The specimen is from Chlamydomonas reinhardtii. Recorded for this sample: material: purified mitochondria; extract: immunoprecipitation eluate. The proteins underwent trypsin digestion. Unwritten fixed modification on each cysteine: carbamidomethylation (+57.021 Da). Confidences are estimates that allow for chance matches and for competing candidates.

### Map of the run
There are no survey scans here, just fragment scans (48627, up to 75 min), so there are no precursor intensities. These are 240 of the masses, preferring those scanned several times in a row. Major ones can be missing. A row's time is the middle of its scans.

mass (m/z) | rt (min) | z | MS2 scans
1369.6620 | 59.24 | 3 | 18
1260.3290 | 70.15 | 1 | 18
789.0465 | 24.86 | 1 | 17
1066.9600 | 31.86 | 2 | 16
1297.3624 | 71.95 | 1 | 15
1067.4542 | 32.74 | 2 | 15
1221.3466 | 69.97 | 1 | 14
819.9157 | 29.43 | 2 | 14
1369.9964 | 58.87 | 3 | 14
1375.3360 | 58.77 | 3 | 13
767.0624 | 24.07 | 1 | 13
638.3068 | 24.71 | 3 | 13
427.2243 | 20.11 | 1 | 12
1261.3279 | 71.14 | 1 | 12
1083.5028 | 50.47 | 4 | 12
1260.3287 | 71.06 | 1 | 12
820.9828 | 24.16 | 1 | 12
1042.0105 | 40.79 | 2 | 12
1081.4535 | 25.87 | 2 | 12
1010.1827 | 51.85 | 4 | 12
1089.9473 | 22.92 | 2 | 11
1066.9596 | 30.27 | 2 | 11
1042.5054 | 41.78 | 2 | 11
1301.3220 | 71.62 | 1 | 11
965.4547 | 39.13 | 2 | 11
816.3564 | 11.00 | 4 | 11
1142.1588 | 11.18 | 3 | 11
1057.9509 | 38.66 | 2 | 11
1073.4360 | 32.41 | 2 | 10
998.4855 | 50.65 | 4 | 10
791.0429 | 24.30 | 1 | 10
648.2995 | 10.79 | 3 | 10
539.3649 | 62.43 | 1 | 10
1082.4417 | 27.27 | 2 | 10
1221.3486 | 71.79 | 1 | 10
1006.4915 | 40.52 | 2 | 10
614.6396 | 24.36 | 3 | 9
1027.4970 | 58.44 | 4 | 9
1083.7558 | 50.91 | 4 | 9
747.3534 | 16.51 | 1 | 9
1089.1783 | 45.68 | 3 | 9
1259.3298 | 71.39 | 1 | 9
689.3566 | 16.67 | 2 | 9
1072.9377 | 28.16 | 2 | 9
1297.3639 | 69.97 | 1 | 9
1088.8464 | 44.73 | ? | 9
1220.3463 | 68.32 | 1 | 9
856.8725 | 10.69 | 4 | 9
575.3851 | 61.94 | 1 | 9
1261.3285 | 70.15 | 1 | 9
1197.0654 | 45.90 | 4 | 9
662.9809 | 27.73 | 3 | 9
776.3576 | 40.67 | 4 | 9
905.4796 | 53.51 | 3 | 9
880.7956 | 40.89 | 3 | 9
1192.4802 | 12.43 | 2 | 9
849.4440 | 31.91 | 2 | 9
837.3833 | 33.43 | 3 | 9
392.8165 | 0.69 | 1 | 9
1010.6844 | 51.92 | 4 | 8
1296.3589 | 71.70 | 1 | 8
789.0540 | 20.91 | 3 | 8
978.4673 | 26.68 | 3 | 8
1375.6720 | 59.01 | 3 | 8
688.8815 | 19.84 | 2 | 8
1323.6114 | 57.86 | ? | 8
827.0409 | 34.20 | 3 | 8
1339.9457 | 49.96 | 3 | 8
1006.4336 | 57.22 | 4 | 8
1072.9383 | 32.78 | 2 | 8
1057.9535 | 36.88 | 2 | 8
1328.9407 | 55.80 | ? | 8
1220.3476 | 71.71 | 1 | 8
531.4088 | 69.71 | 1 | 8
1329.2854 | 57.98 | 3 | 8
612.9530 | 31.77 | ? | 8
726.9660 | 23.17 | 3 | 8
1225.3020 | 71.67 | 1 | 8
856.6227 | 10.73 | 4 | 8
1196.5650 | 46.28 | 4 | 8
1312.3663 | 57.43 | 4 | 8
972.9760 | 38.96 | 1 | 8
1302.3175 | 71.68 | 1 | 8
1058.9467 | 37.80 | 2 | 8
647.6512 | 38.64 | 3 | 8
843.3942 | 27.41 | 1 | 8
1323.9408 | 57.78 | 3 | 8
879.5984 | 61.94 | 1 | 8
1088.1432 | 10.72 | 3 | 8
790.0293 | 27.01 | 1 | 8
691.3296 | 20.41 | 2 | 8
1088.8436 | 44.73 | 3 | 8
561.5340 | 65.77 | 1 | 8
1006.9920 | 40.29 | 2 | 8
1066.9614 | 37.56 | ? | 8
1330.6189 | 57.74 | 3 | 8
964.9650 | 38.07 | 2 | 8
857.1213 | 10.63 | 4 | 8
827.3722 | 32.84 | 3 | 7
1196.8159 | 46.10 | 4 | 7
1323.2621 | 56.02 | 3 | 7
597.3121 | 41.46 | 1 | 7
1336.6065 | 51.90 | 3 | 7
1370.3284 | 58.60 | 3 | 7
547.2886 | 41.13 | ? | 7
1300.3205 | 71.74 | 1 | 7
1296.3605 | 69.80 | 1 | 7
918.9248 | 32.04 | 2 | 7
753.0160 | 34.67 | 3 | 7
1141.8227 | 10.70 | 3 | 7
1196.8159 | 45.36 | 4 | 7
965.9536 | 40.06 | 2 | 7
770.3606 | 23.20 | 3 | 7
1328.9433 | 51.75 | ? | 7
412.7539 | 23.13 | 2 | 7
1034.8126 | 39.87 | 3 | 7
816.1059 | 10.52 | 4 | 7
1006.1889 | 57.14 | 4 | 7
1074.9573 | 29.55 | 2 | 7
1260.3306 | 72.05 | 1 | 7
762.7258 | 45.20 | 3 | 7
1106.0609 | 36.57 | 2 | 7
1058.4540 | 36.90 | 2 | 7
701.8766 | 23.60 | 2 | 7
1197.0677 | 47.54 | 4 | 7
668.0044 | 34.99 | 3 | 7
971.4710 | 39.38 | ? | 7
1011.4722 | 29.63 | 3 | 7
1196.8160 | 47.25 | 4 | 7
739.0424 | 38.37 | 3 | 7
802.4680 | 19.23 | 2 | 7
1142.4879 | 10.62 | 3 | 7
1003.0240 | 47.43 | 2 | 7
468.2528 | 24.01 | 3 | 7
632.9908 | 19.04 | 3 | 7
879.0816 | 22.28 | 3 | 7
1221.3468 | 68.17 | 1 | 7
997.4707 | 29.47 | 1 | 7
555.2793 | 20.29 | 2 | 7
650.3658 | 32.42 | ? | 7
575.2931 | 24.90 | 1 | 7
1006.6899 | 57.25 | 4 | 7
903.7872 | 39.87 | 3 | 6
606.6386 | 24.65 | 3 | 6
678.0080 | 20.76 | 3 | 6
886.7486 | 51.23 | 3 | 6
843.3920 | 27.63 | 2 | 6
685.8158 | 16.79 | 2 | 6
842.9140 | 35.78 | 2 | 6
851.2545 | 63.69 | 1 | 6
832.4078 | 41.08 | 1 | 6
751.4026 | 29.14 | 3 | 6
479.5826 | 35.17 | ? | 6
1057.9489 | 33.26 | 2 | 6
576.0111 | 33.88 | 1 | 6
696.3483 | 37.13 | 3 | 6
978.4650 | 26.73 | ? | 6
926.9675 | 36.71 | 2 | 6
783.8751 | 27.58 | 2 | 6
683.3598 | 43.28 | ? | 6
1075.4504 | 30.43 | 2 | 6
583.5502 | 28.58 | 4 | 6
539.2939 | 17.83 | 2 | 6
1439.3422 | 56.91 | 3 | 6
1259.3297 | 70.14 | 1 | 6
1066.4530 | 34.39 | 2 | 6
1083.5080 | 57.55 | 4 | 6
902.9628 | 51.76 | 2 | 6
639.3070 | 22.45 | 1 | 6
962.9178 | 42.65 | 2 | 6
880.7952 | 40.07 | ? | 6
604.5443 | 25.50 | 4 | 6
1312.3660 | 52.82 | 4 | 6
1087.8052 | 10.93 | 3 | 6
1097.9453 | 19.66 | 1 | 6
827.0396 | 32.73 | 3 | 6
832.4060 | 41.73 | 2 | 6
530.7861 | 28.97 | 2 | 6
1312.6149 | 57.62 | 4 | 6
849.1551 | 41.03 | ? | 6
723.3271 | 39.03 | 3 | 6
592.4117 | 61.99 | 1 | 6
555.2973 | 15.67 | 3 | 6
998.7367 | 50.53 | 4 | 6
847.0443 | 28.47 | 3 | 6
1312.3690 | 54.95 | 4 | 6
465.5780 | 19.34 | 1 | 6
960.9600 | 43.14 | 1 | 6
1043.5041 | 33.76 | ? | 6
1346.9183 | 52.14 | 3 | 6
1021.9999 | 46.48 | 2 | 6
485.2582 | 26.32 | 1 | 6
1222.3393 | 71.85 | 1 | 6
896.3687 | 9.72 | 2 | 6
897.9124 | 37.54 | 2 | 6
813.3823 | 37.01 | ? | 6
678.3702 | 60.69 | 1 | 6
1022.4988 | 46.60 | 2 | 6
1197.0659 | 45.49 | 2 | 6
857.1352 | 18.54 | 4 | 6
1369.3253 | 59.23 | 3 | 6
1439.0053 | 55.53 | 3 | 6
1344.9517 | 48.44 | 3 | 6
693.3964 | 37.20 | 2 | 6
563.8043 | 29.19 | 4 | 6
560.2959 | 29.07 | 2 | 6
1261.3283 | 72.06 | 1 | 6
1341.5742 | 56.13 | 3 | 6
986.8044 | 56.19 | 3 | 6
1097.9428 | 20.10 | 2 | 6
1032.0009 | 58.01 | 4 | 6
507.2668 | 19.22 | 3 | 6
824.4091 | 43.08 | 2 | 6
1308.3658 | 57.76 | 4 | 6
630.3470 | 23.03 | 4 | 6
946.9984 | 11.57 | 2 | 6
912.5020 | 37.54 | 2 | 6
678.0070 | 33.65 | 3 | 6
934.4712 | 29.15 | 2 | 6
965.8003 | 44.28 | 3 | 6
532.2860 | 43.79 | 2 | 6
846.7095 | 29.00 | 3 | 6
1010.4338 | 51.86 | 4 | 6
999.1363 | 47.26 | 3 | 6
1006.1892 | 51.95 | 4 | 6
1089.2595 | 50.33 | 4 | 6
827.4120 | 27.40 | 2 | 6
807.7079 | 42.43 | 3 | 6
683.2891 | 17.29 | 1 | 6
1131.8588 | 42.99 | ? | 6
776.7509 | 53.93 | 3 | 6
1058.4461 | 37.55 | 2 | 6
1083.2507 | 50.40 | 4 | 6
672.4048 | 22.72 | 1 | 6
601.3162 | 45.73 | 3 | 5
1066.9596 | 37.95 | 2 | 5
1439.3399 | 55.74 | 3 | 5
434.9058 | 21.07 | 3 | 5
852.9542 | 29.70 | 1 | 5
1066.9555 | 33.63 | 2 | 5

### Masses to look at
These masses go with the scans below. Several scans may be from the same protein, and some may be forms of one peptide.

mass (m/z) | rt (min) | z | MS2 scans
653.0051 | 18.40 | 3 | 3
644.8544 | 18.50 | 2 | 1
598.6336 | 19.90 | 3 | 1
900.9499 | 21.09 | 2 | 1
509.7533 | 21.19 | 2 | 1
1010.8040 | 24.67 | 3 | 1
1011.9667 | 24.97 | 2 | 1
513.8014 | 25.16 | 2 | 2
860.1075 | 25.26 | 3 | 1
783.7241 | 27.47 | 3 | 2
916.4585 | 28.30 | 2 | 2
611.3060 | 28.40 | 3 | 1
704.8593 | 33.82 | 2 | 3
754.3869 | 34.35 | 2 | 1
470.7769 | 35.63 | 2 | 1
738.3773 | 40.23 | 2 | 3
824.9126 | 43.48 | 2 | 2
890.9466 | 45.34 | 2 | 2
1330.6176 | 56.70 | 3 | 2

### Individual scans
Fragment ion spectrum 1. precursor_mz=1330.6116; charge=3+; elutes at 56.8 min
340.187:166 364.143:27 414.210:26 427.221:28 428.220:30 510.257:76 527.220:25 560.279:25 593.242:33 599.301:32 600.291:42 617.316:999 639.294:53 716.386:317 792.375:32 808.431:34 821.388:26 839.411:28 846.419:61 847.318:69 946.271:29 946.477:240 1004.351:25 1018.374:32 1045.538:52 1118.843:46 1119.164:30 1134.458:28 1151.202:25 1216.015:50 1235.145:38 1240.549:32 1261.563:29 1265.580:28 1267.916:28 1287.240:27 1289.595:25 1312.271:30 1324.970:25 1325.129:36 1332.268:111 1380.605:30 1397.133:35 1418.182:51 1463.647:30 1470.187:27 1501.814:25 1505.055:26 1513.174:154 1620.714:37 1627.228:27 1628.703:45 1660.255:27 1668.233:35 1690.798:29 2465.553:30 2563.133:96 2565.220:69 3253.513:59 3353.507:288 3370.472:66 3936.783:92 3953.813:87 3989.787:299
Candidate sequences: unknown

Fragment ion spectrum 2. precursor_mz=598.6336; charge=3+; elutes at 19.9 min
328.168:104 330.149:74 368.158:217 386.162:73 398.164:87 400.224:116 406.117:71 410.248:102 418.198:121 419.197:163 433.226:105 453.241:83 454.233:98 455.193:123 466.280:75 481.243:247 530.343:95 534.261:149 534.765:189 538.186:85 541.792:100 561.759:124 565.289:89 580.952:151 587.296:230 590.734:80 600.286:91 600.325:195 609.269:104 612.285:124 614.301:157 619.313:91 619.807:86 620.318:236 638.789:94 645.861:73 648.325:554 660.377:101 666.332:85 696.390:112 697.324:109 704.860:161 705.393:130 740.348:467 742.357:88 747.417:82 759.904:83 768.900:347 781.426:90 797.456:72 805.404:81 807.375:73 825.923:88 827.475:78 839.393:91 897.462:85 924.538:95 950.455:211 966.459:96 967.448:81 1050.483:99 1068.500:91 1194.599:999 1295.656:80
Candidate sequences:
  EQQIGGLTQVGAHGN[Deamidated]GAR 85%
From: FAD-binding PCMH-type domain-containing protein (CHLRE_13g567100v5, A0A2K3CZE1)
Interpreted peaks:
418.198  y4+
612.285  y6+
740.348  y8+
1068.500  y11+
534.765  y11++
619.807  y13++
1295.656  y14+
648.325  y14++
704.860  y15++
768.900  y16++
386.162  b3+
950.455  y10-NH3+
759.904  y16-H2O++
368.158  b3-H2O+
481.243  b4-H2O+

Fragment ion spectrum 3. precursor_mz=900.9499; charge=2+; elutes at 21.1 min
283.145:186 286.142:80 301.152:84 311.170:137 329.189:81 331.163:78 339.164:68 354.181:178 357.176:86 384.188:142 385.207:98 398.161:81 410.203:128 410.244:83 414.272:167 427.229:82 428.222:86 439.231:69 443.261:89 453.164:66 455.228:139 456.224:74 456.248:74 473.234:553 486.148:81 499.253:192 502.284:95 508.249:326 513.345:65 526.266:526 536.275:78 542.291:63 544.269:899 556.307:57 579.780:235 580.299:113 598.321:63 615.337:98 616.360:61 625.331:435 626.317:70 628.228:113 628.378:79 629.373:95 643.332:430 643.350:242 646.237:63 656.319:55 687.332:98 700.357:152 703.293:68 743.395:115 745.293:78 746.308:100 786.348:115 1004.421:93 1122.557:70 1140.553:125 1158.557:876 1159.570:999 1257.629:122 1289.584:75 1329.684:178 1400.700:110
Candidate sequences:
  ATSAAAAVPSGSSDDVPVAK 90%
From: Uncharacterized protein (CHLRE_12g515700v5, A0A2K3D3S9)
Interpreted peaks:
414.272  y4+
513.345  y5+
628.378  y6+
743.395  y7+
1158.557  y12+
579.780  y12++
1257.629  y13+
700.357  y15++
331.163  b4+
473.234  b6+
544.269  b7+
643.332  b8+
1140.553  y12-H2O+
656.319  y14-NH3++
384.188  b5-H2O+
455.228  b6-H2O+
526.266  b7-H2O+
625.331  b8-H2O+
301.152  SAAA internal
1159.570  y12+ isotope

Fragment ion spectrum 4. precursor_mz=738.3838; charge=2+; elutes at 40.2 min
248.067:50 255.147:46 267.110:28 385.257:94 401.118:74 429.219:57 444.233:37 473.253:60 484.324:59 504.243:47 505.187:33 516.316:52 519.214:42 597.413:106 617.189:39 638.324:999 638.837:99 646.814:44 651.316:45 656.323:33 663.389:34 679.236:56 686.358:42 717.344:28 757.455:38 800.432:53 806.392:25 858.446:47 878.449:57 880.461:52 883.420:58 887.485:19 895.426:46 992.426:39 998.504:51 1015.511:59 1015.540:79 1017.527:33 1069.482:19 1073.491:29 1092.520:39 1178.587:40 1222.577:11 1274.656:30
Candidate sequences:
  SLPYEECLVLPR 99%
From: Uncharacterized protein (CHLRE_12g515700v5, A0A2K3D3S9)
Interpreted peaks:
385.257  y3+
484.324  y4+
597.413  y5+
1015.511  y8+
1178.587  y9+
638.324  y10++
992.426  b8+
255.147  y2-NH3+
998.504  y8-NH3+
686.358  y11-NH3++
1073.491  b9-H2O+
679.236  PYEEC internal

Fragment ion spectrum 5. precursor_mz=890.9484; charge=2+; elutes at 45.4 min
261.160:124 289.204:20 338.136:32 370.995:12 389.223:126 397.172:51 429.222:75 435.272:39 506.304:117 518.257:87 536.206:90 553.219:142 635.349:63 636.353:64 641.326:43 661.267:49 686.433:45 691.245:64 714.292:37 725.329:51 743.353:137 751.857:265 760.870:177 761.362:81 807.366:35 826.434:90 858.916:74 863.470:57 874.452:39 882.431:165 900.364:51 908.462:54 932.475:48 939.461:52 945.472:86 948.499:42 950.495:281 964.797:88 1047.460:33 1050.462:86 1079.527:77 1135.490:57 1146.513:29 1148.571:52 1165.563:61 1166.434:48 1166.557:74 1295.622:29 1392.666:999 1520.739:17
Candidate sequences:
  LFQPESESEVEAFLR 99%
From: FAD-binding PCMH-type domain-containing protein (CHLRE_13g567100v5, A0A2K3CZE1)
Interpreted peaks:
435.272  y3+
506.304  y4+
635.349  y5+
863.470  y7+
950.495  y8+
1079.527  y9+
1166.557  y10+
1295.622  y11+
1392.666  y12+
1520.739  y13+
760.870  y13++
261.160  b2+
389.223  b3+
1047.460  b9+
1146.513  b10+
932.475  y8-H2O+
1148.571  y10-H2O+
751.857  y13-H2O++
882.431  precursor-NH3++

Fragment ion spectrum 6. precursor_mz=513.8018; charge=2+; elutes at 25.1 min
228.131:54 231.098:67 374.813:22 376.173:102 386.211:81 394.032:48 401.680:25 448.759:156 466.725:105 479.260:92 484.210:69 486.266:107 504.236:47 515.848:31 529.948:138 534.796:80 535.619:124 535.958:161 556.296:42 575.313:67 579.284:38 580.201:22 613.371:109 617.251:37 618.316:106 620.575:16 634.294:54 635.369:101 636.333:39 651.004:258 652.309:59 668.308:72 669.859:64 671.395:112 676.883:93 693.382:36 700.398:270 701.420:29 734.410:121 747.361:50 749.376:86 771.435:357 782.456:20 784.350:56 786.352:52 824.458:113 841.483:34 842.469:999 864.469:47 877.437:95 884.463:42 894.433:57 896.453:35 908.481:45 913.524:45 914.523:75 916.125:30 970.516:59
Candidate sequences:
  IAAASPLEVR 90%
From: FAD-binding PCMH-type domain-containing protein (CHLRE_13g567100v5, A0A2K3CZE1)
Interpreted peaks:
613.371  y5+
700.398  y6+
771.435  y7+
842.469  y8+
913.524  y9+
386.211  y3-NH3+
824.458  y8-H2O+

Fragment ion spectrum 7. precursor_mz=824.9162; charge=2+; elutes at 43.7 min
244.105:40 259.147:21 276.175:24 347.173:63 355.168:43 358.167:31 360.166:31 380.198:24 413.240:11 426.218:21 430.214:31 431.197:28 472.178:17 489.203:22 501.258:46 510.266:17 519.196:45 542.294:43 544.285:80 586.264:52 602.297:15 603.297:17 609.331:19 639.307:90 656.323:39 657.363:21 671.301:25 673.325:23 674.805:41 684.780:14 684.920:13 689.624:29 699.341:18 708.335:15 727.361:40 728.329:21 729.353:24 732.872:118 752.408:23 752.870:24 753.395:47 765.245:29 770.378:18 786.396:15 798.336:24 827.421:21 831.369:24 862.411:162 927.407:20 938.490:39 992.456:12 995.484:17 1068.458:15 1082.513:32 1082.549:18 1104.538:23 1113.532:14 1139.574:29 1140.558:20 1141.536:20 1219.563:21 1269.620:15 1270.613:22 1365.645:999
Candidate sequences:
  ALVPEGSGWLEAYTR 99%
From: Uncharacterized protein (CHLRE_17g743597v5, A0A2K3CRX4)
Interpreted peaks:
510.266  y4+
639.307  y5+
752.408  y6+
938.490  y7+
995.484  y8+
1082.513  y9+
1365.645  y12+
732.872  y13++
1139.574  b11+
674.805  y12-NH3++
Probable co-eluting peptide: AILMDLEPGTMDSVR, charge 2, m/z 824.41; its peaks: b6+ 657.363, y6+ 708.335, y8+ 862.411, y10+ 1104.538, y11+ 1219.563

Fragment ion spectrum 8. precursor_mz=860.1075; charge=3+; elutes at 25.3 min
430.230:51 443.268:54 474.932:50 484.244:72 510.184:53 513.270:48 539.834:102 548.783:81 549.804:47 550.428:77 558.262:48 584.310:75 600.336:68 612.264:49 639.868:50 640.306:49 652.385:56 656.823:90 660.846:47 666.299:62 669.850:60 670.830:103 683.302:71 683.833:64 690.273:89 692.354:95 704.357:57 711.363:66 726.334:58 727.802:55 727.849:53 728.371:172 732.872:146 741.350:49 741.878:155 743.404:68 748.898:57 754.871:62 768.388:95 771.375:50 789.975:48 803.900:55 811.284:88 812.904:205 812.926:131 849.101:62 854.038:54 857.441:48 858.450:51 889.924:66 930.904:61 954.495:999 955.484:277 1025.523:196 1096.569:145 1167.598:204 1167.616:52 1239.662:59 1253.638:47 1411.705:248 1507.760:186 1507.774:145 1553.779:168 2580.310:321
Candidate sequences:
  TKVAAETVAEGGPEAAAAPDGELQAPK 90%
From: Uncharacterized protein (CHLRE_12g515700v5, A0A2K3D3S9)
Interpreted peaks:
443.268  y4+
857.441  y8+
954.495  y9+
1025.523  y10+
513.270  y10++
1096.569  y11+
548.783  y11++
1167.598  y12+
584.310  y12++
732.872  y15++
889.924  y19++
600.336  b6+
670.830  b14++
1411.705  b15+
741.878  b16++
1553.779  b17+
812.904  b18++
768.388  b17-H2O++
803.900  b18-H2O++
858.450  y8+ isotope

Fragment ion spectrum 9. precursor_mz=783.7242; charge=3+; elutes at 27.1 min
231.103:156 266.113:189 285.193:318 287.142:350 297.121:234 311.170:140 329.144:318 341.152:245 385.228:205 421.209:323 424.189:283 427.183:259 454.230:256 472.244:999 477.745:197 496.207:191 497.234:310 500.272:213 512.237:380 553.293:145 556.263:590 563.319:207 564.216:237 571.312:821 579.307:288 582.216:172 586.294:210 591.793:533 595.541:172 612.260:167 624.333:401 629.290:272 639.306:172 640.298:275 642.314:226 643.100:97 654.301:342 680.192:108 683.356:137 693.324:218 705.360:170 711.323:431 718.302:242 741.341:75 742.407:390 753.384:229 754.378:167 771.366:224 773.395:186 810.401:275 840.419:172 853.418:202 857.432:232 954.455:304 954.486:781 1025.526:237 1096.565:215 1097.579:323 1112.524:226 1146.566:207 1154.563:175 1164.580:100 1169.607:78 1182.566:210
Compared with scan 8, the neutral mass is about 229.15 Da lighter. Shared peaks include that scan's y8+, y9+, y10+ and y11+. Moved by the same mass: that scan's b15+ to 1182.566 (b13+ here).
Candidate sequences:
  VAAETVAEGGPEAAAAPDGELQAPK 90%
From: Uncharacterized protein (CHLRE_12g515700v5, A0A2K3D3S9)
Interpreted peaks:
742.407  y7+
857.432  y8+
954.486  y9+
477.745  y9++
1025.526  y10+
1096.565  y11+
472.244  b5+
571.312  b6+
1182.566  b13+
840.419  y8-NH3+
454.230  b5-H2O+
553.293  b6-H2O+
624.333  b7-H2O+
753.384  b8-H2O+
810.401  b9-H2O+
1154.563  a13+
311.170  AAAP internal
512.237  PDGEL internal
640.298  PDGELQ internal

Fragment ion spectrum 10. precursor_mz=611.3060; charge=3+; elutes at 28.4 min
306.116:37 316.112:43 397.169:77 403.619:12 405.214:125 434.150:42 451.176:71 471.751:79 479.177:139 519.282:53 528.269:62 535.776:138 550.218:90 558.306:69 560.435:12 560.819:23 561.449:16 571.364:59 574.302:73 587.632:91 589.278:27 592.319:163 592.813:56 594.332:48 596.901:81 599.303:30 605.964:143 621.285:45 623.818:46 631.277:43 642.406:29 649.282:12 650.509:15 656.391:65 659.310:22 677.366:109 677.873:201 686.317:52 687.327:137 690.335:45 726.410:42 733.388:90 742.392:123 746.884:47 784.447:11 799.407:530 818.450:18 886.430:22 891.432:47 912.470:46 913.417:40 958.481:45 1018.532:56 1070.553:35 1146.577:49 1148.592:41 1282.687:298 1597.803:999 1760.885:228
Candidate sequences:
  AYDEAVLAGKQPFTAGGH 99%
From: Uncharacterized protein (CHLRE_09g402300v5, A8J1J8)
Interpreted peaks:
589.278  y6+
686.317  y7+
471.751  y9++
1070.553  y11+
535.776  y11++
592.319  y12++
1282.687  y13+
677.366  y14++
1597.803  y16+
799.407  y16++
1760.885  y17+
587.632  y17+++
479.177  b4+
550.218  b5+
649.282  b6+
1018.532  b10+
1146.577  b11+
733.388  y15-NH3++
631.277  b6-H2O+
687.327  b13-NH3++

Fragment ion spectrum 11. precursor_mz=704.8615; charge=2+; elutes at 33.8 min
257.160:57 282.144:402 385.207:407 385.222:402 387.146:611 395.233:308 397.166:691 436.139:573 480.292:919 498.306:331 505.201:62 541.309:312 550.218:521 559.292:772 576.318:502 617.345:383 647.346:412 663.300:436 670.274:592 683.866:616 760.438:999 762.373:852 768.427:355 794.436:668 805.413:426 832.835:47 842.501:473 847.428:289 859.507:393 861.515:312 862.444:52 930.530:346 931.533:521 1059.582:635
Candidate sequences:
  AYDEAVLAGKQPF 99%
From: Uncharacterized protein (CHLRE_09g402300v5, A8J1J8)
Interpreted peaks:
576.318  y5+
647.346  y6+
760.438  y7+
859.507  y8+
930.530  y9+
1059.582  y10+
550.218  b5+
762.373  b7+
559.292  y5-NH3+
257.160  AGK internal
385.222  AGKQ internal

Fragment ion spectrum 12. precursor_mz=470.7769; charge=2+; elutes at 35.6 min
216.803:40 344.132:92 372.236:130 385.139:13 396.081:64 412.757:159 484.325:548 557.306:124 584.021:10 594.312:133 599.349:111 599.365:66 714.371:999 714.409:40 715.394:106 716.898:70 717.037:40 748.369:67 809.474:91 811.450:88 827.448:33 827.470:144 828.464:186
Candidate sequences:
  LLDDLVPR 99%
From: Uncharacterized protein (CHLRE_17g743597v5, A0A2K3CRX4)
Interpreted peaks:
484.325  y4+
599.349  y5+
714.371  y6+
827.470  y7+

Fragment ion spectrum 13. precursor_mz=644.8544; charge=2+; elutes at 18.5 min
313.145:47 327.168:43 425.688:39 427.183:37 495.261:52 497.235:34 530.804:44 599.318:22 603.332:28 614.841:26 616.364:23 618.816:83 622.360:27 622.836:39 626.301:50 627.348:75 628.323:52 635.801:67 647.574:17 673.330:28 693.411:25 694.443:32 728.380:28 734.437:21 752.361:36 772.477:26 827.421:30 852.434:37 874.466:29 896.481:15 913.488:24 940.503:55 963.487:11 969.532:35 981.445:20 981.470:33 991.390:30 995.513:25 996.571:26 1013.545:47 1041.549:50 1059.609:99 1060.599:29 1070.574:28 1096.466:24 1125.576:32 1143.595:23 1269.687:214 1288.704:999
Candidate sequences: none found

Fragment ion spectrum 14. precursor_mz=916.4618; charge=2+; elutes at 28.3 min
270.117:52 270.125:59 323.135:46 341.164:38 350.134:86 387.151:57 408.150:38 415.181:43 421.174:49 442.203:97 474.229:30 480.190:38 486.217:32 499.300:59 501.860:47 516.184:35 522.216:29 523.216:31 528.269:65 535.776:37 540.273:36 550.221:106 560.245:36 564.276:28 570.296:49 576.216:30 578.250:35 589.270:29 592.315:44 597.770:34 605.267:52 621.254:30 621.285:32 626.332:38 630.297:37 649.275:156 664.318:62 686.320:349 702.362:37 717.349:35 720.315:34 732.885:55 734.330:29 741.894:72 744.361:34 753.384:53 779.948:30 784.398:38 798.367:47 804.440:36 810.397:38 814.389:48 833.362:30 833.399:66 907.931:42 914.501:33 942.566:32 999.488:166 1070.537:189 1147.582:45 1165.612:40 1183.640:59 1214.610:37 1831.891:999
The same neutral mass as scan 10, in a different charge state and at about the same time. The peaks in common include scan 10's b5+, b6+, y6+, y7+, y11+, y11++ and y12++.
Candidate sequences:
  AYDEAVLAGKQPFTAGGH 99%
From: Uncharacterized protein (CHLRE_09g402300v5, A8J1J8)
Interpreted peaks:
270.117  y3+
442.203  y5+
589.270  y6+
686.320  y7+
814.389  y8+
999.488  y10+
1070.537  y11+
535.776  y11++
1183.640  y12+
592.315  y12++
741.894  y15++
350.134  b3+
550.221  b5+
649.275  b6+
833.399  b8+
810.397  b16++
1165.612  y12-H2O+
732.885  y15-H2O++
744.361  b7-H2O+
522.216  a5+
621.285  a6+
907.931  precursor-NH3++
1831.891  precursor+
415.181  DEAV internal

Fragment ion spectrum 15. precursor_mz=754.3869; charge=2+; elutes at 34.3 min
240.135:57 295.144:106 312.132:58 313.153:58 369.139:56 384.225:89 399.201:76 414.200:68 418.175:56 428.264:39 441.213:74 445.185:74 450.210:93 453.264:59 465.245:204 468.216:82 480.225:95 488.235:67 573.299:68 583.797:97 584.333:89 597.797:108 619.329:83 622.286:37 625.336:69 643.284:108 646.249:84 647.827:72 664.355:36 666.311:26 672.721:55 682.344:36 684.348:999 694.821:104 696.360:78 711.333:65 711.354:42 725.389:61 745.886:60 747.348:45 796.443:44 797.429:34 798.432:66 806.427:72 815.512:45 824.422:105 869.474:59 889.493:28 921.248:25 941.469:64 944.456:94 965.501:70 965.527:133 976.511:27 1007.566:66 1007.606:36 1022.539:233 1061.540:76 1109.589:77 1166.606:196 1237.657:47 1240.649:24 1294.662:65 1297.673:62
Candidate sequences:
  AAAGAGSGPALPEWPR 99%
From: Uncharacterized protein (CHLRE_17g743597v5, A0A2K3CRX4)
Interpreted peaks:
684.348  y5+
797.429  y6+
965.527  y8+
1022.539  y9+
1109.589  y10+
1166.606  y11+
583.797  y11++
1237.657  y12+
619.329  y12++
1294.662  y13+
647.827  y13++
399.201  b6+
711.333  b10+
824.422  b11+
468.216  b7-H2O+
622.286  b9-H2O+
806.427  b11-H2O+
745.886  precursor-NH3++
313.153  SGPA internal

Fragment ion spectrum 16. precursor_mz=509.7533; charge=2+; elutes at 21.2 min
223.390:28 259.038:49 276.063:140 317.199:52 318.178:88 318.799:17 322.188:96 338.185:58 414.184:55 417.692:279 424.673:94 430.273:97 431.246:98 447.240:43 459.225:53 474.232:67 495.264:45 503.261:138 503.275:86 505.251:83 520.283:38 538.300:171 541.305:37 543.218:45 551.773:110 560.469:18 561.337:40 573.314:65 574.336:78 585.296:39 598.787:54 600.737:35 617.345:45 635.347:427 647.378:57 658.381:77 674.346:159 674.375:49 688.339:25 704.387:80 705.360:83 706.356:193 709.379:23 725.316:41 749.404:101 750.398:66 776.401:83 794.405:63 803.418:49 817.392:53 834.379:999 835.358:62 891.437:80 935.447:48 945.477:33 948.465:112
Candidate sequences:
  ALCDELAAR 80%
From: Uncharacterized protein (CHLRE_17g743597v5, A0A2K3CRX4), if the peptide is right
Interpreted peaks:
317.199  y3+
430.273  y4+
674.346  y6+
834.379  y7+
417.692  y7++
474.232  y8++
541.305  y5-H2O+
Probable co-eluting peptide: HLPTAADANPTVYR, charge 3, m/z 509.26; its peaks: y4+ 538.300, y5+ 635.347, b7+ 706.356, b9+ 891.437

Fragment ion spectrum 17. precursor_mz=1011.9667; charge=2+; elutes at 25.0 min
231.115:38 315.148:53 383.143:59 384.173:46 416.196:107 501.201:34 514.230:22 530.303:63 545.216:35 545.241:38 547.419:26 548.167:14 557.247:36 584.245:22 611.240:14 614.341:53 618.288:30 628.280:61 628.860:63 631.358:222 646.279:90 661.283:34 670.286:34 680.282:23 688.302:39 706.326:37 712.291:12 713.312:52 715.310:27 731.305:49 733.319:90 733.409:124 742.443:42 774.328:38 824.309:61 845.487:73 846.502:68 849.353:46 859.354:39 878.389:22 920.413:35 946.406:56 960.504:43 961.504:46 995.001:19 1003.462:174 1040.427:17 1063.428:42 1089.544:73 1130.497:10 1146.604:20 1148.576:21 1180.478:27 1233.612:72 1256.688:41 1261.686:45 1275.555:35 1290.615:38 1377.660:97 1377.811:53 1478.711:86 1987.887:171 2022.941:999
Candidate sequences:
  WQTETSGSGEDLTTNQLR 99%
From: Uncharacterized protein (CHLRE_12g515700v5, A0A2K3D3S9)
Interpreted peaks:
530.303  y4+
631.358  y5+
845.487  y7+
960.504  y8+
1089.544  y9+
1233.612  y11+
1290.615  y12+
1377.660  y13+
1478.711  y14+
315.148  b2+
416.196  b3+
545.241  b4+
646.279  b5+
733.319  b6+
1063.428  b10+
628.280  b5-H2O+
715.310  b6-H2O+
859.354  b8-H2O+
618.288  a5+
1003.462  precursor-NH3++
2022.941  precursor+
961.504  y8+ isotope

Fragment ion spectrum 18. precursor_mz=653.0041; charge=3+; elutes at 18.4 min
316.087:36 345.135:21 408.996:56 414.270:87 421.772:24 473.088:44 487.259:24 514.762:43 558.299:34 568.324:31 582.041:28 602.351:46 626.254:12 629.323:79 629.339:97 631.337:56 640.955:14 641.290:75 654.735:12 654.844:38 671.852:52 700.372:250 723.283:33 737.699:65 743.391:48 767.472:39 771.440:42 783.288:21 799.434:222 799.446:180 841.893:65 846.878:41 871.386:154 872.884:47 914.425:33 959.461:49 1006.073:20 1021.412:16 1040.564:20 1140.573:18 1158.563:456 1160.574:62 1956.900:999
Relative to scan 3, this peptide measures about 156.11 Da heavier. Recurring here: scan 3's y4+, y7+ and y12+. Moved by the same mass: that scan's b4+ to 487.259 (b5+ here), b6+ to 629.339 (b7+ here), b7+ to 700.372 (b8+ here), b8+ to 799.446 (b9+ here).
Candidate sequences:
  RATSAAAAVPSGSSDDVPVAK 90%
From: Uncharacterized protein (CHLRE_12g515700v5, A0A2K3D3S9)
Interpreted peaks:
414.270  y4+
743.391  y7+
1158.563  y12+
629.323  y13++
487.259  b5+
558.299  b6+
629.339  b7+
700.372  b8+
799.446  b9+
1040.564  b12+
1140.573  y12-H2O+

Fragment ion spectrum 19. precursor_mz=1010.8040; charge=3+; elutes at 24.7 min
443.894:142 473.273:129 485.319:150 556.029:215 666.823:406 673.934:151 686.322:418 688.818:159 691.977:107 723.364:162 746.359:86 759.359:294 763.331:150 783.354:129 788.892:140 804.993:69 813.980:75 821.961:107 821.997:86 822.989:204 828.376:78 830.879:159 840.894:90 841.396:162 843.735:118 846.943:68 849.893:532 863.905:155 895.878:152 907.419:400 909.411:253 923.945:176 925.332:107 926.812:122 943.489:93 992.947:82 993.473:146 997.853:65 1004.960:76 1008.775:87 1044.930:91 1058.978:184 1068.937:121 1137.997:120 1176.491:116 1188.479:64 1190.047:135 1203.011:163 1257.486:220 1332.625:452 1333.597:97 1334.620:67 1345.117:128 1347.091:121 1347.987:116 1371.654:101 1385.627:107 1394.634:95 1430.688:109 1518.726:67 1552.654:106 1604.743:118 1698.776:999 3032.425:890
Candidate sequences:
  KTAATDSATEAGLDPSSGPSEDDAEAAAAVPK 60%
From: Uncharacterized protein (CHLRE_12g515700v5, A0A2K3D3S9), if the peptide is right
Interpreted peaks:
1698.776  y18+
849.893  y18++
907.419  y19++
473.273  b5+
746.359  b8+
1332.625  b14+
666.823  b14++
830.879  b18++
1137.997  b24++
840.894  y18-H2O++
841.396  y18-NH3++
1385.627  b30-NH3++

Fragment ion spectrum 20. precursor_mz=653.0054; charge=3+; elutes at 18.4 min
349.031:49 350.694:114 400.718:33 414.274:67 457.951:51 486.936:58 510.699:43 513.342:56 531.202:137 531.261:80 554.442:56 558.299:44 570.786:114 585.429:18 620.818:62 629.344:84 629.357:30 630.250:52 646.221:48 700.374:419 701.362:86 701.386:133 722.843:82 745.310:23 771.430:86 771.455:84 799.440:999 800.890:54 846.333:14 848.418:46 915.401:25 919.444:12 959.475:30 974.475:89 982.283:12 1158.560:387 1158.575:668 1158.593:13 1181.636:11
The same precursor as scan 18 and at about the same time. Recurring here: scan 18's b6+, b7+, b8+, b9+, y4+ and y12+.
Candidate sequences:
  RATSAAAAVPSGSSDDVPVAK 90%
From: Uncharacterized protein (CHLRE_12g515700v5, A0A2K3D3S9)
Interpreted peaks:
414.274  y4+
513.342  y5+
974.475  y10+
531.261  y11++
1158.560  y12+
558.299  b6+
629.344  b7+
700.374  b8+
350.694  b8++
799.440  b9+
722.843  b16++
570.786  y12-H2O++
620.818  y13-NH3++
771.455  a9+

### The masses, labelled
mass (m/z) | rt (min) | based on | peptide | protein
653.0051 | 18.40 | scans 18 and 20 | RATSAAAAVPSGSSDDVPVAK | Uncharacterized protein (A0A2K3D3S9)
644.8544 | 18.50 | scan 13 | unknown | -
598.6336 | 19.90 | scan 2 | EQQIGGLTQVGAHGN[Deamidated]GAR | FAD-binding PCMH-type domain-containing protein (A0A2K3CZE1)
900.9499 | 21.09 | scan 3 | ATSAAAAVPSGSSDDVPVAK | Uncharacterized protein (A0A2K3D3S9)
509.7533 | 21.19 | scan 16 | ALCDELAAR (uncertain) | Uncharacterized protein (A0A2K3CRX4), if the peptide is right
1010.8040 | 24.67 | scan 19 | KTAATDSATEAGLDPSSGPSEDDAEAAAAVPK (uncertain) | Uncharacterized protein (A0A2K3D3S9), if the peptide is right
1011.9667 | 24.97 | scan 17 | WQTETSGSGEDLTTNQLR | Uncharacterized protein (A0A2K3D3S9)
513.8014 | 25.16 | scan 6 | IAAASPLEVR | FAD-binding PCMH-type domain-containing protein (A0A2K3CZE1)
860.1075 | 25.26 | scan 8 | TKVAAETVAEGGPEAAAAPDGELQAPK | Uncharacterized protein (A0A2K3D3S9)
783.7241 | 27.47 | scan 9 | VAAETVAEGGPEAAAAPDGELQAPK | Uncharacterized protein (A0A2K3D3S9)
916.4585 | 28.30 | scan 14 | AYDEAVLAGKQPFTAGGH | Uncharacterized protein (A8J1J8)
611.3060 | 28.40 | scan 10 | AYDEAVLAGKQPFTAGGH | Uncharacterized protein (A8J1J8)
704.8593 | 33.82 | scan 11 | AYDEAVLAGKQPF | Uncharacterized protein (A8J1J8)
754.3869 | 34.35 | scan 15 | AAAGAGSGPALPEWPR | Uncharacterized protein (A0A2K3CRX4)
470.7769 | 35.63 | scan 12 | LLDDLVPR | Uncharacterized protein (A0A2K3CRX4)
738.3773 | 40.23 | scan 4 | SLPYEECLVLPR | Uncharacterized protein (A0A2K3D3S9)
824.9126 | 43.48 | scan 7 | ALVPEGSGWLEAYTR | Uncharacterized protein (A0A2K3CRX4)
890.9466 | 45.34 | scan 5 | LFQPESESEVEAFLR | FAD-binding PCMH-type domain-containing protein (A0A2K3CZE1)
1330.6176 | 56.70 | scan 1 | unknown | -

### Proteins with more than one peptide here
- Scans 2, 5 and 6: 3 peptides of FAD-binding PCMH-type domain-containing protein (CHLRE_13g567100v5, A0A2K3CZE1). These scans cover residues 132-146, 223-240 and 486-495 of its 638 residues.
- Scans 3, 4, 8, 9, 17, 18 and 20: 6 peptides of Uncharacterized protein (CHLRE_12g515700v5, A0A2K3D3S9). These scans cover residues 61-81, 163-189, 216-227 and 525-542 of its 585 residues. Scan 19 may belong here too.
- Scans 7, 12 and 15: 3 peptides of Uncharacterized protein (CHLRE_17g743597v5, A0A2K3CRX4). These scans cover residues 12-26, 87-94 and 247-262 of its 416 residues. Scan 16 may belong here too.
- Scans 10, 11 and 14: 2 peptides of Uncharacterized protein (CHLRE_09g402300v5, A8J1J8). These scans cover residues 72-89 of its 89 residues.